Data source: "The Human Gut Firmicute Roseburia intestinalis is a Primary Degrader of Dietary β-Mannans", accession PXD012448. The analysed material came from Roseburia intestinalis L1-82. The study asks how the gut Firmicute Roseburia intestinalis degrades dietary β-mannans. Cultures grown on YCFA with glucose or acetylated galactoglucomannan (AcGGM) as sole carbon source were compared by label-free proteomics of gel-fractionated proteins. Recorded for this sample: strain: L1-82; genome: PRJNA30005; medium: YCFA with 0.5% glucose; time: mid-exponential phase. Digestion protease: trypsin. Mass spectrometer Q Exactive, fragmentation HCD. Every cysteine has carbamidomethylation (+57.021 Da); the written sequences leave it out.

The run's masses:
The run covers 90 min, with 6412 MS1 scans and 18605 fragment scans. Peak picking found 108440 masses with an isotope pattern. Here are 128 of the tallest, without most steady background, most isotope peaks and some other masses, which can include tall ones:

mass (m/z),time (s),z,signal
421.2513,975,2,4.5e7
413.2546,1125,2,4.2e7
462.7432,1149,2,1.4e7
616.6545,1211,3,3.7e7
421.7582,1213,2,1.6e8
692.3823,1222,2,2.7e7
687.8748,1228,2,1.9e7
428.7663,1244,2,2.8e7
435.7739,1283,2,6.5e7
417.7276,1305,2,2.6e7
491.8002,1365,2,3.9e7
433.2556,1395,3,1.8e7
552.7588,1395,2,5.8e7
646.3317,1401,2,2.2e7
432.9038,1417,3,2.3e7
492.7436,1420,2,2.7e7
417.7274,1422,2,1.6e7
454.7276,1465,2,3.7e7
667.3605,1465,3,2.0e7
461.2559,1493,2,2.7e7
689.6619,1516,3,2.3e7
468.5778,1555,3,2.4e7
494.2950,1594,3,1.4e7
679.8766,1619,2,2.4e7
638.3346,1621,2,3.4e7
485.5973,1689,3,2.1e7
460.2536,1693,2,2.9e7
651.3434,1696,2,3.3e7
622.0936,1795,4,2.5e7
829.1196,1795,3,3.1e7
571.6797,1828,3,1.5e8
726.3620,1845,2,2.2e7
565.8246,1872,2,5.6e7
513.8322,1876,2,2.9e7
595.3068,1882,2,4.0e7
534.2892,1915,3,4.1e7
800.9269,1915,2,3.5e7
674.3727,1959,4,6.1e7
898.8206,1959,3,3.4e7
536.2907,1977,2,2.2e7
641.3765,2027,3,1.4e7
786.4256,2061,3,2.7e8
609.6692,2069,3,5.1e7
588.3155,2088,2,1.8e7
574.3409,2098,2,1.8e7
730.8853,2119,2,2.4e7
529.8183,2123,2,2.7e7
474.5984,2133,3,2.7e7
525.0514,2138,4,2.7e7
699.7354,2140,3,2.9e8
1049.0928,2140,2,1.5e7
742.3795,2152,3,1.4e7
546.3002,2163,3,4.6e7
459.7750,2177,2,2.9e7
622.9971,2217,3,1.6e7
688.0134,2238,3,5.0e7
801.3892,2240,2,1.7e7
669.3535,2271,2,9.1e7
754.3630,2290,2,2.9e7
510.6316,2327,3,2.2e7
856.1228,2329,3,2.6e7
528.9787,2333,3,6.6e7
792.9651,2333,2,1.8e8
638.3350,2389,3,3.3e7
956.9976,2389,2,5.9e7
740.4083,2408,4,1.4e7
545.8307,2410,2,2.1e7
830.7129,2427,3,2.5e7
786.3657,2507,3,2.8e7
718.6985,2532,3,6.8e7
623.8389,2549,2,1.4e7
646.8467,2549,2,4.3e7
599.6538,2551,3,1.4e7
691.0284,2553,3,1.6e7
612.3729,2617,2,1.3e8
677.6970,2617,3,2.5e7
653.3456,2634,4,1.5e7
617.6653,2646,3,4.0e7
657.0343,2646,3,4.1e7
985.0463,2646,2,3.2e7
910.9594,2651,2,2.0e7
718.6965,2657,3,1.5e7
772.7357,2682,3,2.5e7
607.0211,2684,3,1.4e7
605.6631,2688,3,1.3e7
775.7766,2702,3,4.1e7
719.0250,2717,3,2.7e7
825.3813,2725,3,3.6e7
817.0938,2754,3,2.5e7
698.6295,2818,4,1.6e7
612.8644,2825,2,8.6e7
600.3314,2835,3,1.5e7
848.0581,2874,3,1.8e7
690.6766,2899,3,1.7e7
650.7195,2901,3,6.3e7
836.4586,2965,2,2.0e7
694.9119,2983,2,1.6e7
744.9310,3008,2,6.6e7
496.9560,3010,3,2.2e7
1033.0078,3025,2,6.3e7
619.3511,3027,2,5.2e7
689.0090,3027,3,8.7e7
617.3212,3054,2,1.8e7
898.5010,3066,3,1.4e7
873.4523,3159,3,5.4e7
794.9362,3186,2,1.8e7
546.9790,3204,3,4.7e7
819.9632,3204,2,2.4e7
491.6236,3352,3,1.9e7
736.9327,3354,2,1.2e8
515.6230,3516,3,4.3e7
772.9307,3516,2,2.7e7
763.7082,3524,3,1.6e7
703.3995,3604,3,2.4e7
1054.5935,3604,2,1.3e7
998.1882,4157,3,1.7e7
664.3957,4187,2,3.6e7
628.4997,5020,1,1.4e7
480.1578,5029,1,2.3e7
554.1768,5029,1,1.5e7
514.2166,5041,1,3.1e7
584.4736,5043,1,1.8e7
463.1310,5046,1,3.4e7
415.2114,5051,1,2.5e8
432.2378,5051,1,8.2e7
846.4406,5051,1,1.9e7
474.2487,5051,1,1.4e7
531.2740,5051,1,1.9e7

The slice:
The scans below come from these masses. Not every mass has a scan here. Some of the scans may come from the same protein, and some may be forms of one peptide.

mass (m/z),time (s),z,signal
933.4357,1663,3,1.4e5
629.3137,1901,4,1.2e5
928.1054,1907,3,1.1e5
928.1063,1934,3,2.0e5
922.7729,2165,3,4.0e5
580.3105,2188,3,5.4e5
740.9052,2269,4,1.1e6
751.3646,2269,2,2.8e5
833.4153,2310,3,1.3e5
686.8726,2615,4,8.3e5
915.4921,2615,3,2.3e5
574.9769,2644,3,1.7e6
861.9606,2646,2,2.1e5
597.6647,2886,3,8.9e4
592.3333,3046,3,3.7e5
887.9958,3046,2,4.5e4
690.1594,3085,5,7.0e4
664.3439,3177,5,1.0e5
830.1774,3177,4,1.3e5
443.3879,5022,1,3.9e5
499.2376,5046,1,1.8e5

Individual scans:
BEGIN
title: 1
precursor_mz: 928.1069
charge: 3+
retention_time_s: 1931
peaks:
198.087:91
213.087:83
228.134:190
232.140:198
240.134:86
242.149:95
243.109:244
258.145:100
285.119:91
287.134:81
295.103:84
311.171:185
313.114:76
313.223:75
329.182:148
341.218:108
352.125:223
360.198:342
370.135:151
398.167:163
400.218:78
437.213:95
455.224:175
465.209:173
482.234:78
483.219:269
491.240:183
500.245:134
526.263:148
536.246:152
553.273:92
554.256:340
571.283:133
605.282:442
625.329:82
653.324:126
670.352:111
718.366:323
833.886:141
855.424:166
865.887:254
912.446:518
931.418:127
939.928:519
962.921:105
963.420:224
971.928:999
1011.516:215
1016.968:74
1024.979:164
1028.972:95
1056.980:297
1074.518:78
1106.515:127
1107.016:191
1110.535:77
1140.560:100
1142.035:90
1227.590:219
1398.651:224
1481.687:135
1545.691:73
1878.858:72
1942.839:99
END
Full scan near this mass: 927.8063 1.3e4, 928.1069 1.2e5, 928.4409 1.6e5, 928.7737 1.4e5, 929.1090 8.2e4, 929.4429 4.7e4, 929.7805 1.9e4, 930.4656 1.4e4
Matched peaks: y_2 +GR 232.140, y_4 +GA 360.198, y_5 +M 491.240, y_6 +N 605.282, y_7 +L 718.366, y_8 +H 855.424, y_9 +G 912.446, y_10 +V 1011.516, y_11 +E 1140.560, y_12 +S 1227.590, y_14 +GN 1398.651, y_15 +M[Oxidation] 1545.691, y_17++ +GQ 865.887, y_19 +PD 1942.839, y_19++ 971.928, y_21++ +GL 1056.980, y_22++ +V 1106.515, y_23++ +A 1142.035, b_3 +GNA 243.109, b_6 +SGL 500.245, b_7 +A 571.283, b_8 +V 670.352, y_15-CH4SO 1481.687, y_17-CH4SO++ 833.886, y_19-CH4SO 1878.858, y_19-CH4SO++ 939.928, y_19-H2O++ 962.921, y_19-NH3++ 963.420, y_21-CH4SO++ 1024.979, y_22-CH4SO++ 1074.518, b_4-NH3 313.114, b_5-NH3 370.135, b_6-H2O 482.234, b_6-NH3 483.219, b_7-H2O 553.273, b_7-NH3 554.256, b_8-NH3 653.324, PD internal 213.087, LN internal 228.134, SGL-H2O internal 240.134, GLA internal 242.149, SGL internal 258.145, ASGL internal 329.182, GLAV internal 341.218, PDGQ internal 398.167, y_22++ 13C 1107.016
Suggested sequence: GNASGLAVGLPDGQM[Oxidation]GNSEVGHLNMGAGR, 0.98

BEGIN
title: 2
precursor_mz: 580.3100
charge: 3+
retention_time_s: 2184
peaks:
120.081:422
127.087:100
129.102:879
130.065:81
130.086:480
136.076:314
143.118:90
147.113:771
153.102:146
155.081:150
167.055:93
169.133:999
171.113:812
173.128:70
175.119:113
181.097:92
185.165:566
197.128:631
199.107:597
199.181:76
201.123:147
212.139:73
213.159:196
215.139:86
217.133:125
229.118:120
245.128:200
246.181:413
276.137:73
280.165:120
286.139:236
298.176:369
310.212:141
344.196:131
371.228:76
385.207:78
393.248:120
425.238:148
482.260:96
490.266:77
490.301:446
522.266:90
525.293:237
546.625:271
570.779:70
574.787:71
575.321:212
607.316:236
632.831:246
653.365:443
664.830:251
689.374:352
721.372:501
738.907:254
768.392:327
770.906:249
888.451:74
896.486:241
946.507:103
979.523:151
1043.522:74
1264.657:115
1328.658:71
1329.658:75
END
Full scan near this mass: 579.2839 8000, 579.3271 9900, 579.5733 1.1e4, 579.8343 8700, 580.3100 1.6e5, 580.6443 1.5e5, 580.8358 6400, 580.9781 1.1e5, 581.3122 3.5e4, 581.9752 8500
Matched peaks: y_1 +K 147.113, y_2 +V 246.181, y_3 +F 393.248, y_3++ 197.128, y_4 +P 490.301, y_5 +Y 653.365, y_6 +D 768.392, y_7 +K 896.486, y_8 +M[Oxidation] 1043.522, y_8++ 522.266, y_10++ +GL 607.316, y_11 +D 1328.658, y_11++ 664.830, y_12++ +I 721.372, y_13++ +V 770.906, y_14+++ +P 546.625, b_2 +TP 199.107, b_3 +V 298.176, y_1-H2O 129.102, y_1-NH3 130.086, y_8-CH4SO 979.523, y_8-CH4SO++ 490.266, y_10-CH4SO++ 575.321, y_11-CH4SO 1264.657, y_11-CH4SO++ 632.831, y_12-CH4SO++ 689.374, y_13-CH4SO++ 738.907, b_2-H2O 181.097, b_3-H2O 280.165, a_2 171.113, VI-CO internal 185.165, ID-CO internal 201.123, VI internal 213.159, PF-CO internal 217.133, ID internal 229.118, PF internal 245.128, M[Oxidation]K internal 276.137, IDG internal 286.139, PVI internal 310.212, PFV internal 344.196, VIDG internal 385.207, PVID internal 425.238, PVIDG internal 482.260, imm F 120.081, imm Y 136.076, y_11 13C 1329.658
Suggested sequence: TPVIDGLM[Oxidation]KDYPFVK, 0.99

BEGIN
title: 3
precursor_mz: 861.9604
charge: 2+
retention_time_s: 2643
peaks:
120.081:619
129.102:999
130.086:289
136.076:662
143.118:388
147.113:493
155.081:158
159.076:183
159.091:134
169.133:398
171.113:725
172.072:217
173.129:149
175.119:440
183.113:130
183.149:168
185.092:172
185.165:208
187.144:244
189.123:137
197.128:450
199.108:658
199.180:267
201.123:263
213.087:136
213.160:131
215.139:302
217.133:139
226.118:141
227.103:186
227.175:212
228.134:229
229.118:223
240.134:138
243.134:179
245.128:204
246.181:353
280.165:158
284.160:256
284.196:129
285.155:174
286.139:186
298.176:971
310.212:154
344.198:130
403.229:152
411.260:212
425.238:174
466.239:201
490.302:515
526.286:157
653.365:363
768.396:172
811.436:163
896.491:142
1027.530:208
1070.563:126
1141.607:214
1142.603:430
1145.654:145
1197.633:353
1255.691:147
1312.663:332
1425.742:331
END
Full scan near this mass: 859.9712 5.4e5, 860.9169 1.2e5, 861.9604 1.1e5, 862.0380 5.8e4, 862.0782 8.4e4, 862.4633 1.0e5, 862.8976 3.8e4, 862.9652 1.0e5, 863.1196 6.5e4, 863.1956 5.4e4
Compared with scan 2, the neutral mass is about 16.00 Da lighter. The peaks in common include scan 2's b_2, b_3, y_1, y_2, y_4, y_5, y_6 and y_7. Moved by the same mass: that scan's y_8 to 1027.530, y_11 to 1312.663.
Matched peaks: y_1 +K 147.113, y_2 +V 246.181, y_4 +PF 490.302, y_5 +Y 653.365, y_6 +D 768.396, y_7 +K 896.491, y_8 +M 1027.530, y_10 +GL 1197.633, y_11 +D 1312.663, y_12 +I 1425.742, y_14++ +PV 811.436, b_2 +TP 199.108, b_3 +V 298.176, b_4 +I 411.260, b_5 +D 526.286, b_10 1070.563, y_1-H2O 129.102, y_1-NH3 130.086, b_3-H2O 280.165, a_2 171.113, PV-CO internal 169.133, VI-CO internal 185.165, PV internal 197.128, ID-CO internal 201.123, VI internal 213.160, PF-CO internal 217.133, ID internal 229.118, PF internal 245.128, IDG internal 286.139, PVI internal 310.212, PFV internal 344.198, PVID internal 425.238, imm F 120.081, imm Y 136.076
Suggested sequence: TPVIDGLMKDYPFVK, 0.99

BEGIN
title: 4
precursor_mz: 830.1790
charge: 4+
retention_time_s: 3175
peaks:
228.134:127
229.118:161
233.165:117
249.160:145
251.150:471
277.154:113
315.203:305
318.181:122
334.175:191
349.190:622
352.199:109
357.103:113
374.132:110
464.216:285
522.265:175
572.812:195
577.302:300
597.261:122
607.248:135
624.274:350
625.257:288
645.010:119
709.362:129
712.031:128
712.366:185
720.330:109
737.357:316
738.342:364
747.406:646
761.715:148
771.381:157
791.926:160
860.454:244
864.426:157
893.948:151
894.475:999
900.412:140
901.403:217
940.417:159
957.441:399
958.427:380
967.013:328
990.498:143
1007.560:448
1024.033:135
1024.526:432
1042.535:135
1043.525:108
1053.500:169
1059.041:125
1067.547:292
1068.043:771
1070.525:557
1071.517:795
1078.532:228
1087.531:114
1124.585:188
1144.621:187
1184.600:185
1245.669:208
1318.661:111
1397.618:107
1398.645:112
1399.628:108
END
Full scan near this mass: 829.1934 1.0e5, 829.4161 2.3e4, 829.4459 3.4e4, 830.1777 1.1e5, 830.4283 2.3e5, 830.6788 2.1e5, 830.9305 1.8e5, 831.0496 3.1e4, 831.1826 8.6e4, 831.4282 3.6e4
Matched peaks: y_3 +MAK 349.190, y_4 +D 464.216, y_5 +L 577.302, y_7 +GL 747.406, y_8 +F 894.475, y_9 +L 1007.560, y_10 +H 1144.621, y_10++ 572.812, y_11 +T 1245.669, y_14++ +SHI 791.926, y_15++ +H 860.454, y_18++ +GGV 967.013, y_18+++ 645.010, y_19++ +N[Deamidated] 1024.526, y_20++ +S 1068.043, y_20+++ 712.366, y_21++ +L 1124.585, b_4 374.132, b_6 +LH 624.274, b_7 +L 737.357, b_8 +Y 900.412, b_9 +G 957.441, b_10 +L 1070.525, b_21++ 1087.531, b_28+++ 990.498, y_20-H2O++ 1059.041, b_4-NH3 357.103, b_6-NH3 607.248, b_7-NH3 720.330, b_9-NH3 940.417, b_10-NH3 1053.500, b_21-H2O++ 1078.532, a_7 709.362, a_10 1042.535, DL internal 229.118, LY-CO internal 249.160, LH internal 251.150, LY internal 277.154, LFG internal 318.181, LYG internal 334.175, HIT internal 352.199
Suggested sequence: NGSDLHLYGLLSN[Deamidated]GGVHSHITHLFGLLDMAK, 0.80 or N[Deamidated]GSDLHLYGLLSNGGVHSHITHLFGLLDMAK, 0.10
The site of the modification is ambiguous.

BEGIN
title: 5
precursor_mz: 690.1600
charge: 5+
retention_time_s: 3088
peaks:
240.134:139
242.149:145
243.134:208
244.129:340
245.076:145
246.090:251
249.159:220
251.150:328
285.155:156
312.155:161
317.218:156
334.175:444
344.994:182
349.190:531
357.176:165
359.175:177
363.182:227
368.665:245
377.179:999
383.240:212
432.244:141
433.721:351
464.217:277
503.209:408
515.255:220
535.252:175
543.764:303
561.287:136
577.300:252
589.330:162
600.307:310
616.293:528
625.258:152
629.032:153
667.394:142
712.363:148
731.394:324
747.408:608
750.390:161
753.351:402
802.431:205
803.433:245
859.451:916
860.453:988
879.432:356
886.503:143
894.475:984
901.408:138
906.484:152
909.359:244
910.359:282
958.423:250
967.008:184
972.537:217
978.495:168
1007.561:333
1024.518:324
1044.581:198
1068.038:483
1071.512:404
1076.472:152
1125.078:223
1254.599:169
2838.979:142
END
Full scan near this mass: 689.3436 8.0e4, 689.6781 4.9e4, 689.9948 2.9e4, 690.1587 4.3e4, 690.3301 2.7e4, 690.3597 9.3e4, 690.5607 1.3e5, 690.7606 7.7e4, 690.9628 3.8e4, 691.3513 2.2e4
Matched peaks: y_3 +MAK 349.190, y_4 +D 464.217, y_5 +L 577.300, y_7 +GL 747.408, y_8 +F 894.475, y_9 +L 1007.561, y_15++ 860.453, y_18++ +GGV 967.008, b_2 +KN[Deamidated] 244.129, b_5 +GSD 503.209, b_6 +L 616.293, b_7 +H 753.351, b_7++ 377.179, b_8++ +L 433.721, b_9++ +Y 515.255, b_10++ +G 543.764, b_11++ +L 600.307, b_7-NH3++ 368.665, b_10-NH3++ 535.252, LH internal 251.150, LYG internal 334.175
Suggested sequence: KN[Deamidated]GSDLHLYGLLSNGGVHSHITHLFGLLDMAK at M+1, 0.90

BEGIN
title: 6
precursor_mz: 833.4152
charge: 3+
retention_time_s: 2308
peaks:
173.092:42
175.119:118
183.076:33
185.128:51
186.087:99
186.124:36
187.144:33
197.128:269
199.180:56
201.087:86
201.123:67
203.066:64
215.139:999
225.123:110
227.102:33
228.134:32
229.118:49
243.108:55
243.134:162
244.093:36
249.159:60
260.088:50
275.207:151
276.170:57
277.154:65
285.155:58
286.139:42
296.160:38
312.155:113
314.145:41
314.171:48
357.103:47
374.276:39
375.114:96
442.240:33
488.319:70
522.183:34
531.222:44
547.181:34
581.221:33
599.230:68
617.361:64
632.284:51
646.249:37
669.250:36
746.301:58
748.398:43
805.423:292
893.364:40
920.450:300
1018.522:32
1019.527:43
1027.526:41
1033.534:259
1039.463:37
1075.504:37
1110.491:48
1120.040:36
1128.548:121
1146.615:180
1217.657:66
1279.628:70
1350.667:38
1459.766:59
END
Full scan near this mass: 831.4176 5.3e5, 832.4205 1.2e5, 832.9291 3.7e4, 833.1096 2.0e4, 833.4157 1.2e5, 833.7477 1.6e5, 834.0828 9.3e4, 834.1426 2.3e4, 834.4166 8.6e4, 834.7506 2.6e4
Matched peaks: y_2 +KK 275.207, y_3 +V 374.276, y_4 +N 488.319, y_5 +E 617.361, y_6 +M 748.398, y_7 +G 805.423, y_8 +D 920.450, y_9 +L 1033.534, y_10 +L 1146.615, y_11 +A 1217.657, y_13 +NQ 1459.766, y_18++ 1027.526, y_20++ +SD 1128.548, b_2 +EI 243.134, b_9 1039.463, y_18-H2O++ 1018.522, y_20-NH3++ 1120.040, b_2-H2O 225.123, b_3-H2O 312.155, b_6-H2O 599.230, b_7-H2O 746.301, b_8-H2O 893.364, b_11-H2O++ 632.284, a_2 215.139, AL internal 185.128, IS internal 201.123, SD internal 203.066, LD internal 229.118, NQ internal 243.108, EN internal 244.093, SDG internal 260.088, FK internal 276.170, LDG internal 286.139, NQA internal 314.145, SDGD internal 375.114, KNQA internal 442.240
Suggested sequence: EISDGDFFKNQALLDGMENVKK, 0.99

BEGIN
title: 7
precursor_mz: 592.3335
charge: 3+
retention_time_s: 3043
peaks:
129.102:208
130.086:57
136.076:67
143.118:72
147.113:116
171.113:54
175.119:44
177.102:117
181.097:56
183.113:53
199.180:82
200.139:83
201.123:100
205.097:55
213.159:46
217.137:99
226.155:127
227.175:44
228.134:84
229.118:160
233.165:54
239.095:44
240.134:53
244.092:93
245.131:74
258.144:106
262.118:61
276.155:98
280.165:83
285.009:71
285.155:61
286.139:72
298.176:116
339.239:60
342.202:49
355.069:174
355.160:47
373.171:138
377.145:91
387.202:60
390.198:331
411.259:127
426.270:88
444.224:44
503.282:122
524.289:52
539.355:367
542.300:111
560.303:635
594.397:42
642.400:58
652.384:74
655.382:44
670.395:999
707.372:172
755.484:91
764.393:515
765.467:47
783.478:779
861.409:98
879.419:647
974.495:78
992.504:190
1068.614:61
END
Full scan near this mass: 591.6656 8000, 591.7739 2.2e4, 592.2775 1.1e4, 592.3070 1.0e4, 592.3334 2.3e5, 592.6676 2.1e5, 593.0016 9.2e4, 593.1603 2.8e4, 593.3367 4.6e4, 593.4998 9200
Matched peaks: y_1 +K 147.113, y_2 +E 276.155, y_3 +N 390.198, y_4 +L 503.282, y_5 +G 560.303, y_6 +F 707.372, y_7 +G 764.393, y_8 +D 879.419, y_9 +L 992.504, b_2 +KP 226.155, b_4 +TV 426.270, b_5 +L 539.355, b_6 +M 670.395, b_7 +I 783.478, b_10 +LDG 1068.614, y_1-H2O 129.102, y_1-NH3 130.086, y_2-H2O 258.144, y_3-NH3 373.171, y_8-H2O 861.409, y_9-H2O 974.495, b_6-H2O 652.384, b_7-H2O 765.467, a_6 642.400, a_7 755.484, GL-CO internal 143.118, GL internal 171.113, GF-CO internal 177.102, TV-H2O internal 183.113, IL-CO internal 199.180, LN-CO internal 200.139, TV internal 201.123, GF internal 205.097, VL internal 213.159, LM-CO internal 217.137, IL internal 227.175, LN internal 228.134, LD internal 229.118, NE internal 244.092, LM internal 245.131, GFG internal 262.118, PTV-H2O internal 280.165, GLN internal 285.155, LDG internal 286.139, PTV internal 298.176, ILD internal 342.202, DGFG internal 377.145, PTVL internal 411.259, PTVLM internal 542.300, PTVLMI internal 655.382
Suggested sequence: KPTVLMILDGFGLNEK, 0.99

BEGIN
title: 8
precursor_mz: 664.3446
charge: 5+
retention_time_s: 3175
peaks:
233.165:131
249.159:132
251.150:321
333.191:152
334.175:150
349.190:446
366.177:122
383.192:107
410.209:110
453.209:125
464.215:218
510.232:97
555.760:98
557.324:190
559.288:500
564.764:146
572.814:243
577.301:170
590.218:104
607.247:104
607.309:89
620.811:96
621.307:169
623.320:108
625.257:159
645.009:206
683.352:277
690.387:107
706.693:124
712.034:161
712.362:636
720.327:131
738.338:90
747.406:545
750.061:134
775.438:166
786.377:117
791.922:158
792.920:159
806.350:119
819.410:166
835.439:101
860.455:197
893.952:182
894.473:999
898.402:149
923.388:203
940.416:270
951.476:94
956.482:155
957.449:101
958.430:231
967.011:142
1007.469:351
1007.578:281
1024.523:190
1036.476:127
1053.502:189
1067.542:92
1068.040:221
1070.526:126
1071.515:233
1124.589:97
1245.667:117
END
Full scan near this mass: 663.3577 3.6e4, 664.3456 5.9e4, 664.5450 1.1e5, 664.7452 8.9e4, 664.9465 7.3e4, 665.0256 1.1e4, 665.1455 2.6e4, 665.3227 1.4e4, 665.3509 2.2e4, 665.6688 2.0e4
Matched peaks: y_3 +MAK 349.190, y_4 +D 464.215, y_5 +L 577.301, y_6 +L 690.387, y_7 +G 747.406, y_8 +F 894.473, y_10++ +HL 572.814, y_11 +T 1245.667, y_14++ +SHI 791.922, y_15++ +H 860.455, y_18++ +GGV 967.011, y_18+++ 645.009, y_20++ +SN 1067.542, y_20+++ 712.034, b_6 625.257, b_7 +L 738.338, b_9 +YG 958.430, b_10 +L 1071.515, y_5-H2O 559.288, b_6-H2O 607.247, b_7-H2O 720.327, b_9-H2O 940.416, b_10-H2O 1053.502, LH internal 251.150, LYG internal 334.175, DLH internal 366.177, SDLH internal 453.209, y_20++ 13C 1068.040
Suggested sequence: N[Deamidated]GSDLHLYGLLSNGGVHSHITHLFGLLDMAK, 0.85 or NGSDLHLYGLLSN[Deamidated]GGVHSHITHLFGLLDMAK, 0.15
The site of the modification is ambiguous.

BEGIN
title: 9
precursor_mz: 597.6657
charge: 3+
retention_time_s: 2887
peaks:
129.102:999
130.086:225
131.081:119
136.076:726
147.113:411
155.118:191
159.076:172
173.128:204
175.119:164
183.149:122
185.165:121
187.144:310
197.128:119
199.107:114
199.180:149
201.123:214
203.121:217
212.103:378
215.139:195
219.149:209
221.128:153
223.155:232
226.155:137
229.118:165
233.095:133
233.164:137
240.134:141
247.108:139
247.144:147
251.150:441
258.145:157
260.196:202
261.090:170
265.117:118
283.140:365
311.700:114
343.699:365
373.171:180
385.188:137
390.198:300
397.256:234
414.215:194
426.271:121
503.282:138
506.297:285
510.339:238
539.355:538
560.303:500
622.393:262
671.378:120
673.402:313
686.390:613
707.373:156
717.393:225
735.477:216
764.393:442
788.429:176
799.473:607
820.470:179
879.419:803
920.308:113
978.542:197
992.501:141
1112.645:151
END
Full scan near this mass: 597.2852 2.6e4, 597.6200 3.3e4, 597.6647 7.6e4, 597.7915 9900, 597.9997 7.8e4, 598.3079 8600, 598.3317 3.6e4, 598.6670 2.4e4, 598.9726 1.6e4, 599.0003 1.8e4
Compared with scan 7, this peptide measures about 16.00 Da heavier. The peaks in common include scan 7's y_1, y_3, y_4, y_5, y_6, y_7, y_8 and y_9. Moved by the same mass: scan 7's b_6 to 686.390, b_7 to 799.473.
Matched peaks: y_1 +K 147.113, y_3 +NE 390.198, y_4 +L 503.282, y_5 +G 560.303, y_6 +F 707.373, y_7 +G 764.393, y_8 +D 879.419, y_9 +L 992.501, b_2 +KP 226.155, b_4 +TV 426.271, b_5 +L 539.355, b_6 +M[Oxidation] 686.390, b_6++ 343.699, b_7 +I 799.473, y_1-H2O 129.102, y_1-NH3 130.086, y_2-H2O 258.145, y_3-NH3 373.171, b_6-CH4SO 622.393, b_7-CH4SO 735.477, PTVLM[Oxidation]I internal 671.378
Suggested sequence: KPTVLM[Oxidation]ILDGFGLNEK, 0.99

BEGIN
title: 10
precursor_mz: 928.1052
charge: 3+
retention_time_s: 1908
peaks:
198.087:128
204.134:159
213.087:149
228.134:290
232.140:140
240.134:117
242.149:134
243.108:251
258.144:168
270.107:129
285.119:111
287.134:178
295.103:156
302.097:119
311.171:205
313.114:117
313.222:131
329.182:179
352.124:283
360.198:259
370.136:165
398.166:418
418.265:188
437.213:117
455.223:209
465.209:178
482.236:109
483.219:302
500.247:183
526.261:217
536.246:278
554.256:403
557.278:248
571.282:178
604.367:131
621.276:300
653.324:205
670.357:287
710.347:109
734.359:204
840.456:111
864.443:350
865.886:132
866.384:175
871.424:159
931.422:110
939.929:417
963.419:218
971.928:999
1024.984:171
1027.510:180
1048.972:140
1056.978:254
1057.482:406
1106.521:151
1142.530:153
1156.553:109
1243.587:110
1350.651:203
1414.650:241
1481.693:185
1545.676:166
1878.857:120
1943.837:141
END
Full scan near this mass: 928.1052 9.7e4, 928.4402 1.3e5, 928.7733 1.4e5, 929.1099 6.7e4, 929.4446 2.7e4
The same precursor as scan 1 and at about the same time. A modification may sit on another residue here, which would move the fragments between the two sites. Recurring here: scan 1's b_8, y_2, y_4, y_15, y_17++, y_19++, y_21++ and y_22++.
Matched peaks: y_2 +GR 232.140, y_4 +GA 360.198, y_6 +NM[Oxidation] 621.276, y_7 +L 734.359, y_8 +H 871.424, y_10 +VG 1027.510, y_11 +E 1156.553, y_12 +S 1243.587, y_14 +GN 1414.650, y_15 +M 1545.676, y_17++ +GQ 865.886, y_19++ +PD 971.928, y_21++ +GL 1056.978, y_22++ +V 1106.521, b_3 +GNA 243.108, b_6 +SGL 500.247, b_7 +A 571.282, b_8 +V 670.357, b_10 +GL 840.456, b_22++ 1024.984, y_6-CH4SO 557.278, y_9-CH4SO 864.443, y_15-CH4SO 1481.693, y_19-CH4SO 1878.857, y_19-CH4SO++ 939.929, y_19-NH3++ 963.419, b_4-NH3 313.114, b_5-NH3 370.136, b_6-H2O 482.236, b_6-NH3 483.219, b_7-NH3 554.256, b_8-NH3 653.324, b_9-NH3 710.347, b_15-H2O 1350.651, PD internal 213.087, LN internal 228.134, SGL-H2O internal 240.134, GLA internal 242.149, SGL internal 258.144, PDG internal 270.107, ASGL internal 329.182, PDGQ internal 398.166, y_17++ 13C 866.384, y_21++ 13C 1057.482
Suggested sequence: GNASGLAVGLPDGQMGNSEVGHLNM[Oxidation]GAGR, 0.98

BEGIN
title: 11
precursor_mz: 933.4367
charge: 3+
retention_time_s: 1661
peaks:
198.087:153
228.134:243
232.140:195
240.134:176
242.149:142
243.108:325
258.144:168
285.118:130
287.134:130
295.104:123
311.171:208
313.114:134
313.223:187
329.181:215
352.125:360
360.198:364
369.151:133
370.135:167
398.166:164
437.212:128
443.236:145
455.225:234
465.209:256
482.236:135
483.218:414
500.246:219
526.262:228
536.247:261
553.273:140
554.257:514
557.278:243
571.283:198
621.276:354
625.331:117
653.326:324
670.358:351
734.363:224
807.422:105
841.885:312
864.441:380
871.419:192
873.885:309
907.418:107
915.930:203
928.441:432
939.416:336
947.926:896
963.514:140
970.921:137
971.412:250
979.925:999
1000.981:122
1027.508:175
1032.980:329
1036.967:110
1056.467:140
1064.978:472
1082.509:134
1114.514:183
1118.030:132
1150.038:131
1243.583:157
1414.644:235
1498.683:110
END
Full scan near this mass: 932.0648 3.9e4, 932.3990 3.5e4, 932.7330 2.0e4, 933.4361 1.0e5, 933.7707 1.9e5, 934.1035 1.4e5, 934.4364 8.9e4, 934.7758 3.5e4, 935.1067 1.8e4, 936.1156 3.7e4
Compared with scan 1, the neutral mass is about 15.99 Da heavier. Shared peaks include scan 1's b_3, b_6, b_7, b_8, y_2 and y_4. Moved by the same mass: that scan's y_6 to 621.276, y_7 to 734.363, y_8 to 871.419, y_9 to 928.441, y_10 to 1027.508.
Matched peaks: y_2 +GR 232.140, y_4 +GA 360.198, y_6 +NM[Oxidation] 621.276, y_7 +L 734.363, y_8 +H 871.419, y_9 +G 928.441, y_10 +V 1027.508, y_12 +SE 1243.583, y_14 +GN 1414.644, y_17++ +GQM[Oxidation] 873.885, y_19++ +PD 979.925, y_21++ +GL 1064.978, y_22++ +V 1114.514, y_23++ +A 1150.038, b_3 +GNA 243.108, b_6 +SGL 500.246, b_7 +A 571.283, b_8 +V 670.358, b_22++ 1032.980, y_5-CH4SO 443.236, y_6-CH4SO 557.278, y_8-CH4SO 807.422, y_9-CH4SO 864.441, y_10-CH4SO 963.514, y_17-CH4SO++ 841.885, y_19-CH4SO++ 947.926, y_19-H2O++ 970.921, y_19-NH3++ 971.412, y_21-NH3++ 1056.467, y_22-CH4SO++ 1082.509, y_23-CH4SO++ 1118.030, b_4-NH3 313.114, b_5-H2O 369.151, b_5-NH3 370.135, b_6-H2O 482.236, b_6-NH3 483.218, b_7-H2O 553.273, b_7-NH3 554.257, b_8-NH3 653.326, LN internal 228.134, SGL-H2O internal 240.134, GLA internal 242.149, SGL internal 258.144, ASGL internal 329.181, PDGQ internal 398.166
Suggested sequence: GNASGLAVGLPDGQM[Oxidation]GNSEVGHLNM[Oxidation]GAGR, 0.99

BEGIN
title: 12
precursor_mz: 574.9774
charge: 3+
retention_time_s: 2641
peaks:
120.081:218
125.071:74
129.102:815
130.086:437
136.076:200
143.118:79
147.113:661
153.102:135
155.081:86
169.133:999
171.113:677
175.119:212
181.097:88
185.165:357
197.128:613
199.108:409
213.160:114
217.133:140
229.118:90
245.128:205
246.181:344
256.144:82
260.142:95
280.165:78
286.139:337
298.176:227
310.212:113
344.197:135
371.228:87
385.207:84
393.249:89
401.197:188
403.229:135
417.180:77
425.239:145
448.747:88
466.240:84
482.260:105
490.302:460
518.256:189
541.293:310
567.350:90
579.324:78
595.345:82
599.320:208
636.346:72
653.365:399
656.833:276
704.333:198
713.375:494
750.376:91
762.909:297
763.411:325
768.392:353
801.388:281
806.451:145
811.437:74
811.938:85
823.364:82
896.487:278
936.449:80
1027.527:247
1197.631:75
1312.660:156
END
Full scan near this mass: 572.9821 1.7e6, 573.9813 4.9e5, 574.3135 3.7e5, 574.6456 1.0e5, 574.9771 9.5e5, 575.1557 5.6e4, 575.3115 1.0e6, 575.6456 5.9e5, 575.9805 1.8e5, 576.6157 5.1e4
The same neutral mass as scan 3, at another charge and at about the same time. The peaks in common include scan 3's y_4, y_5, y_6, y_7, y_8, y_10, y_11 and y_14++.
Matched peaks: y_1 +K 147.113, y_2 +V 246.181, y_3 +F 393.249, y_3++ 197.128, y_4 +P 490.302, y_5 +Y 653.365, y_6 +D 768.392, y_7 +K 896.487, y_7++ 448.747, y_8 +M 1027.527, y_10 +GL 1197.631, y_10++ 599.320, y_11 +D 1312.660, y_11++ 656.833, y_12++ +I 713.375, y_13++ +V 762.909, y_14++ +P 811.437, y_14+++ 541.293, b_2 +TP 199.108, b_3 +V 298.176, y_1-H2O 129.102, y_1-NH3 130.086, y_6-H2O 750.376, b_2-H2O 181.097, b_3-H2O 280.165, a_2 171.113, VI-CO internal 185.165, VI internal 213.160, PF-CO internal 217.133, ID internal 229.118, PF internal 245.128, MK internal 260.142, IDG internal 286.139, PVI internal 310.212, PFV internal 344.197, VIDG internal 385.207, DGLM internal 417.180, PVID internal 425.239, PVIDG internal 482.260, PVIDGL internal 595.345, imm F 120.081, imm Y 136.076, y_13++ 13C 763.411, y_14++ 13C 811.938
Suggested sequence: TPVIDGLMKDYPFVK, 0.99

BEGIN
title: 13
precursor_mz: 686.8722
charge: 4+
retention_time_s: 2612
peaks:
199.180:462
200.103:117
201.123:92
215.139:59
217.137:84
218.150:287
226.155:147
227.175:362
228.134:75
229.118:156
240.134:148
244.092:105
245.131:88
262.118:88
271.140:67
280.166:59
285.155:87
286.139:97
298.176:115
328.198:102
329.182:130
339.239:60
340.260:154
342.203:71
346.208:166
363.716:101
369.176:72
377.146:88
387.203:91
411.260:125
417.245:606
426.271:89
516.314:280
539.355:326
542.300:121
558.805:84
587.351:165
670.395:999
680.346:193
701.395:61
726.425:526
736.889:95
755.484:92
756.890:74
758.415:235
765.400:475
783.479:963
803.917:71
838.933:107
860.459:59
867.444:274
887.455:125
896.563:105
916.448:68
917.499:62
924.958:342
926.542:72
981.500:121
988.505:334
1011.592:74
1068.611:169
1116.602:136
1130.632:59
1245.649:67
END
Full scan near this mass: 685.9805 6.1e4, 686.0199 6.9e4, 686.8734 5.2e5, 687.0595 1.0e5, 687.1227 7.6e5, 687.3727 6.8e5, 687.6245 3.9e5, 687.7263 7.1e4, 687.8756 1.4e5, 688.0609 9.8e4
Compared with scan 7, this peptide measures about 969.48 Da heavier. The peaks in common include that scan's b_2, b_4, b_5, b_6, b_7 and b_10. Shifted by that mass: that scan's y_1 to 1116.602 (y_11 here), y_2 to 1245.649 (y_12 here).
Matched peaks: y_2 +AK 218.150, y_3 +Q 346.208, y_4 +A 417.245, y_5 +V 516.314, y_6 +A 587.351, y_7 +N 701.395, y_8 +G 758.415, y_9 +E 887.455, y_10 +T 988.505, y_11 +K 1116.602, y_11++ 558.805, y_12 +E 1245.649, y_13++ +N 680.346, y_14++ +L 736.889, y_15++ +G 765.400, y_16++ +F 838.933, y_17++ +G 867.444, y_18++ +D 924.958, y_19++ +L 981.500, b_2 +KP 226.155, b_4 +TV 426.271, b_5 +L 539.355, b_6 +M 670.395, b_7 +I 783.479, b_8 +L 896.563, b_9 +D 1011.592, b_10 +G 1068.611, y_2-NH3 201.123, y_3-H2O 328.198, y_3-NH3 329.182, y_15-NH3++ 756.890, y_18-NH3++ 916.448, a_7 755.484, AQ internal 200.103, LM-CO internal 217.137, LN internal 228.134, LD internal 229.118, NE internal 244.092, LM internal 245.131, GFG internal 262.118, AQA internal 271.140, PTV-H2O internal 280.166, GLN internal 285.155, LDG internal 286.139, PTV internal 298.176, ILD internal 342.203, DGFG internal 377.146, PTVL internal 411.260, PTVLM internal 542.300
Suggested sequence: KPTVLMILDGFGLNEKTEGNAVAQAK, 0.99
Probable co-eluting peptide: IILLLM[Oxidation]ESGFTVPTQRPK, charge 3, m/z 687.06; its peaks: b_2 227.175, b_3 340.260, y_6 726.425, y_8 926.542, y_10 1130.632

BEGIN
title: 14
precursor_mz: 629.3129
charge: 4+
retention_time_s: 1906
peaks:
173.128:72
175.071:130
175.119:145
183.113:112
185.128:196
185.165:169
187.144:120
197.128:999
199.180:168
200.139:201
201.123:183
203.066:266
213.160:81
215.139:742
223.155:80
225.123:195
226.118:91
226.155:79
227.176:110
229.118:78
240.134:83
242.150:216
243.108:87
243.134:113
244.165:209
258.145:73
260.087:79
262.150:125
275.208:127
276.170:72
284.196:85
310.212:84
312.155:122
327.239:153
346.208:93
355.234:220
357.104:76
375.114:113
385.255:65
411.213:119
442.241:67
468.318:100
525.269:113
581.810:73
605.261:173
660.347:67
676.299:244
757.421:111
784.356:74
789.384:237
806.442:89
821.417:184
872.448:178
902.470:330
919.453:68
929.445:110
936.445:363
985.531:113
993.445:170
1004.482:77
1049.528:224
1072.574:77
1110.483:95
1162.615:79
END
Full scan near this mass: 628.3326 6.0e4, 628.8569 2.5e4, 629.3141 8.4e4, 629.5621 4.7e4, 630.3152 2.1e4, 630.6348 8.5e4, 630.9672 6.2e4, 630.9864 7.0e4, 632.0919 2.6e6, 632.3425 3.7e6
Compared with scan 6, the neutral mass is about 16.00 Da heavier. Recurring here: that scan's b_2 and y_2. Moved by the same mass: that scan's y_7 to 821.417, y_8 to 936.445, y_9 to 1049.528, y_10 to 1162.615.
Matched peaks: y_2 +KK 275.208, y_7 821.417, y_7++ 411.213, y_8 +D 936.445, y_9 +L 1049.528, y_9++ 525.269, y_10 +L 1162.615, y_10++ 581.810, b_2 +EI 243.134, y_7-CH4SO 757.421, y_8-CH4SO 872.448, y_9-CH4SO 985.531, b_2-H2O 225.123, b_3-H2O 312.155, a_2 215.139, SDG internal 260.087, SDGD internal 375.114, KNQA internal 442.241
Suggested sequence: EISDGDFFKNQALLDGM[Oxidation]ENVKK, 0.90

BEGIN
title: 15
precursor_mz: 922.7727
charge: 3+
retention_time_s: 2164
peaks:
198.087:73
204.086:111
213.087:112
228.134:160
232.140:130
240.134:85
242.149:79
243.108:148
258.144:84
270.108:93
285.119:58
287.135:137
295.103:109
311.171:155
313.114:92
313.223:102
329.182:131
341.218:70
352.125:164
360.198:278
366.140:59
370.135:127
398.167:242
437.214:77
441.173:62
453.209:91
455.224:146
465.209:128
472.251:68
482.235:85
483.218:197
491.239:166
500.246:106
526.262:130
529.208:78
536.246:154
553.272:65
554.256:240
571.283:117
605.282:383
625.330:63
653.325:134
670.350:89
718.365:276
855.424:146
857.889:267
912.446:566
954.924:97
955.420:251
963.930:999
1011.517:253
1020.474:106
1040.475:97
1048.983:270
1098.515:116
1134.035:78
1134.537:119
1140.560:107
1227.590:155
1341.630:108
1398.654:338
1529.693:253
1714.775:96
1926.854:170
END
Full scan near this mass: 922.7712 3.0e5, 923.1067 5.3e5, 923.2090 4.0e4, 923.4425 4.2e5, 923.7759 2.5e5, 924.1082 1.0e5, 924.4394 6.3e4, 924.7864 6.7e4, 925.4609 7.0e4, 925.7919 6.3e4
Relative to scan 10, the neutral mass is about 16.00 Da lighter. The peaks in common include that scan's b_3, b_6, b_7, b_8, y_2 and y_4. Moved by the same mass: that scan's y_6 to 605.282, y_7 to 718.365, y_8 to 855.424, y_10 to 1011.517, y_11 to 1140.560.
Matched peaks: y_2 +GR 232.140, y_4 +GA 360.198, y_5 +M 491.239, y_6 +N 605.282, y_7 +L 718.365, y_8 +H 855.424, y_9 +G 912.446, y_10 +V 1011.517, y_11 +E 1140.560, y_12 +S 1227.590, y_13 +N 1341.630, y_14 +G 1398.654, y_15 +M 1529.693, y_17 +GQ 1714.775, y_17++ 857.889, y_19 +PD 1926.854, y_19++ 963.930, y_20++ +L 1020.474, y_21++ +G 1048.983, y_22++ +V 1098.515, y_23++ +A 1134.035, b_3 +GNA 243.108, b_6 +SGL 500.246, b_7 +A 571.283, b_8 +V 670.350, y_19-H2O++ 954.924, y_19-NH3++ 955.420, y_21-NH3++ 1040.475, b_4-NH3 313.114, b_5-NH3 370.135, b_6-H2O 482.235, b_6-NH3 483.218, b_7-H2O 553.272, b_7-NH3 554.256, b_8-NH3 653.325, a_6 472.251, PD internal 213.087, LN internal 228.134, SGL-H2O internal 240.134, GLA internal 242.149, SGL internal 258.144, PDG internal 270.108, ASGL internal 329.182, GLAV internal 341.218, PDGQ internal 398.167, PDGQM internal 529.208, y_23++ 13C 1134.537
Suggested sequence: GNASGLAVGLPDGQMGNSEVGHLNMGAGR, 0.98

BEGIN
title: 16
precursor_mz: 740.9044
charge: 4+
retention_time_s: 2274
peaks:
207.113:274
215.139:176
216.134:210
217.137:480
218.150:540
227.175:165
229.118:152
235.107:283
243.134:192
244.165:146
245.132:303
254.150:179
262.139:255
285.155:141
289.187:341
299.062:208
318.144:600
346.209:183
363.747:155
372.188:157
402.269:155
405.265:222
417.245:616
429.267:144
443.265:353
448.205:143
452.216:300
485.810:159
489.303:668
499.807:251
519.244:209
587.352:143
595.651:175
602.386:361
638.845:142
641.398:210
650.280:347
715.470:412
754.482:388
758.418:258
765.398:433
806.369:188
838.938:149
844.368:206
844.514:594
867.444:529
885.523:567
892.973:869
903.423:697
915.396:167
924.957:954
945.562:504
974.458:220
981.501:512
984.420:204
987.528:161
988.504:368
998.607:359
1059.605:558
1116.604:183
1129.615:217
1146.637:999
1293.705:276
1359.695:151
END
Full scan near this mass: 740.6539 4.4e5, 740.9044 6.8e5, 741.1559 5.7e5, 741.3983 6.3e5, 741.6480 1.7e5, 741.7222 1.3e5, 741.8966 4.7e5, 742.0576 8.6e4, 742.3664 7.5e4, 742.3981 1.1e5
Matched peaks: y_2 +AK 218.150, y_3 +Q 346.209, y_4 +A 417.245, y_6 +AV 587.352, y_8 +GN 758.418, y_10 +TE 988.504, y_11 +K 1116.604, y_13 +NE 1359.695, y_15++ +GL 765.398, y_16++ +F 838.938, y_17++ +G 867.444, y_18++ +D 924.957, y_19++ +L 981.501, b_2 +SK 216.134, b_6 641.398, b_7 +L 754.482, b_8 +M 885.523, b_8++ 443.265, b_9 +I 998.607, b_9++ 499.807, GLN internal 285.155, NEK internal 372.188
Suggested sequence: SKKPTVLMILDGFGLNEKTEGNAVAQAK at M+1, 0.99

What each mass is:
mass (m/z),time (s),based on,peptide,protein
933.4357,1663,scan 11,GNASGLAVGLPDGQM[Oxidation]GNSEVGHLNM[Oxidation]GAGR,gpmI
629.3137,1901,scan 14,EISDGDFFKNQALLDGM[Oxidation]ENVKK,gpmI
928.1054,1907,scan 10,GNASGLAVGLPDGQMGNSEVGHLNM[Oxidation]GAGR,gpmI
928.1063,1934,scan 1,GNASGLAVGLPDGQM[Oxidation]GNSEVGHLNMGAGR,gpmI
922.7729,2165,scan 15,GNASGLAVGLPDGQMGNSEVGHLNMGAGR,gpmI
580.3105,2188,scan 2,TPVIDGLM[Oxidation]KDYPFVK,gpmI
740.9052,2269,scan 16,SKKPTVLMILDGFGLNEKTEGNAVAQAK at M+1,gpmI
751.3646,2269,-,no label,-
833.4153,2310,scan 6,EISDGDFFKNQALLDGMENVKK,gpmI
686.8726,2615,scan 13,KPTVLMILDGFGLNEKTEGNAVAQAK,gpmI
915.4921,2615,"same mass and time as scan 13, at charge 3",KPTVLMILDGFGLNEKTEGNAVAQAK,gpmI
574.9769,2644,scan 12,TPVIDGLMKDYPFVK,gpmI
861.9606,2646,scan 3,TPVIDGLMKDYPFVK,gpmI
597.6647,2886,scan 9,KPTVLM[Oxidation]ILDGFGLNEK,gpmI
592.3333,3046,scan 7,KPTVLMILDGFGLNEK,gpmI
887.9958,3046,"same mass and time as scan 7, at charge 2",KPTVLMILDGFGLNEK,gpmI
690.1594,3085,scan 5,KN[Deamidated]GSDLHLYGLLSNGGVHSHITHLFGLLDMAK at M+1,gpmI
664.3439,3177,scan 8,N[Deamidated]GSDLHLYGLLSNGGVHSHITHLFGLLDMAK (site uncertain),gpmI
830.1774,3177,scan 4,NGSDLHLYGLLSN[Deamidated]GGVHSHITHLFGLLDMAK (site uncertain),gpmI
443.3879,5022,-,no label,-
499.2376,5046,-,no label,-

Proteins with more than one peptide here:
- Scans 1, 2, 3, 4, 5, 6, 7, 8, 9, 10, 11, 12, 13, 14, 15 and 16: 8 peptides of 2,3-bisphosphoglycerate-independent phosphoglycerate mutase (gpmI, C7GDM9). These scans cover residues 2-73 and 85-137 of its 513 residues.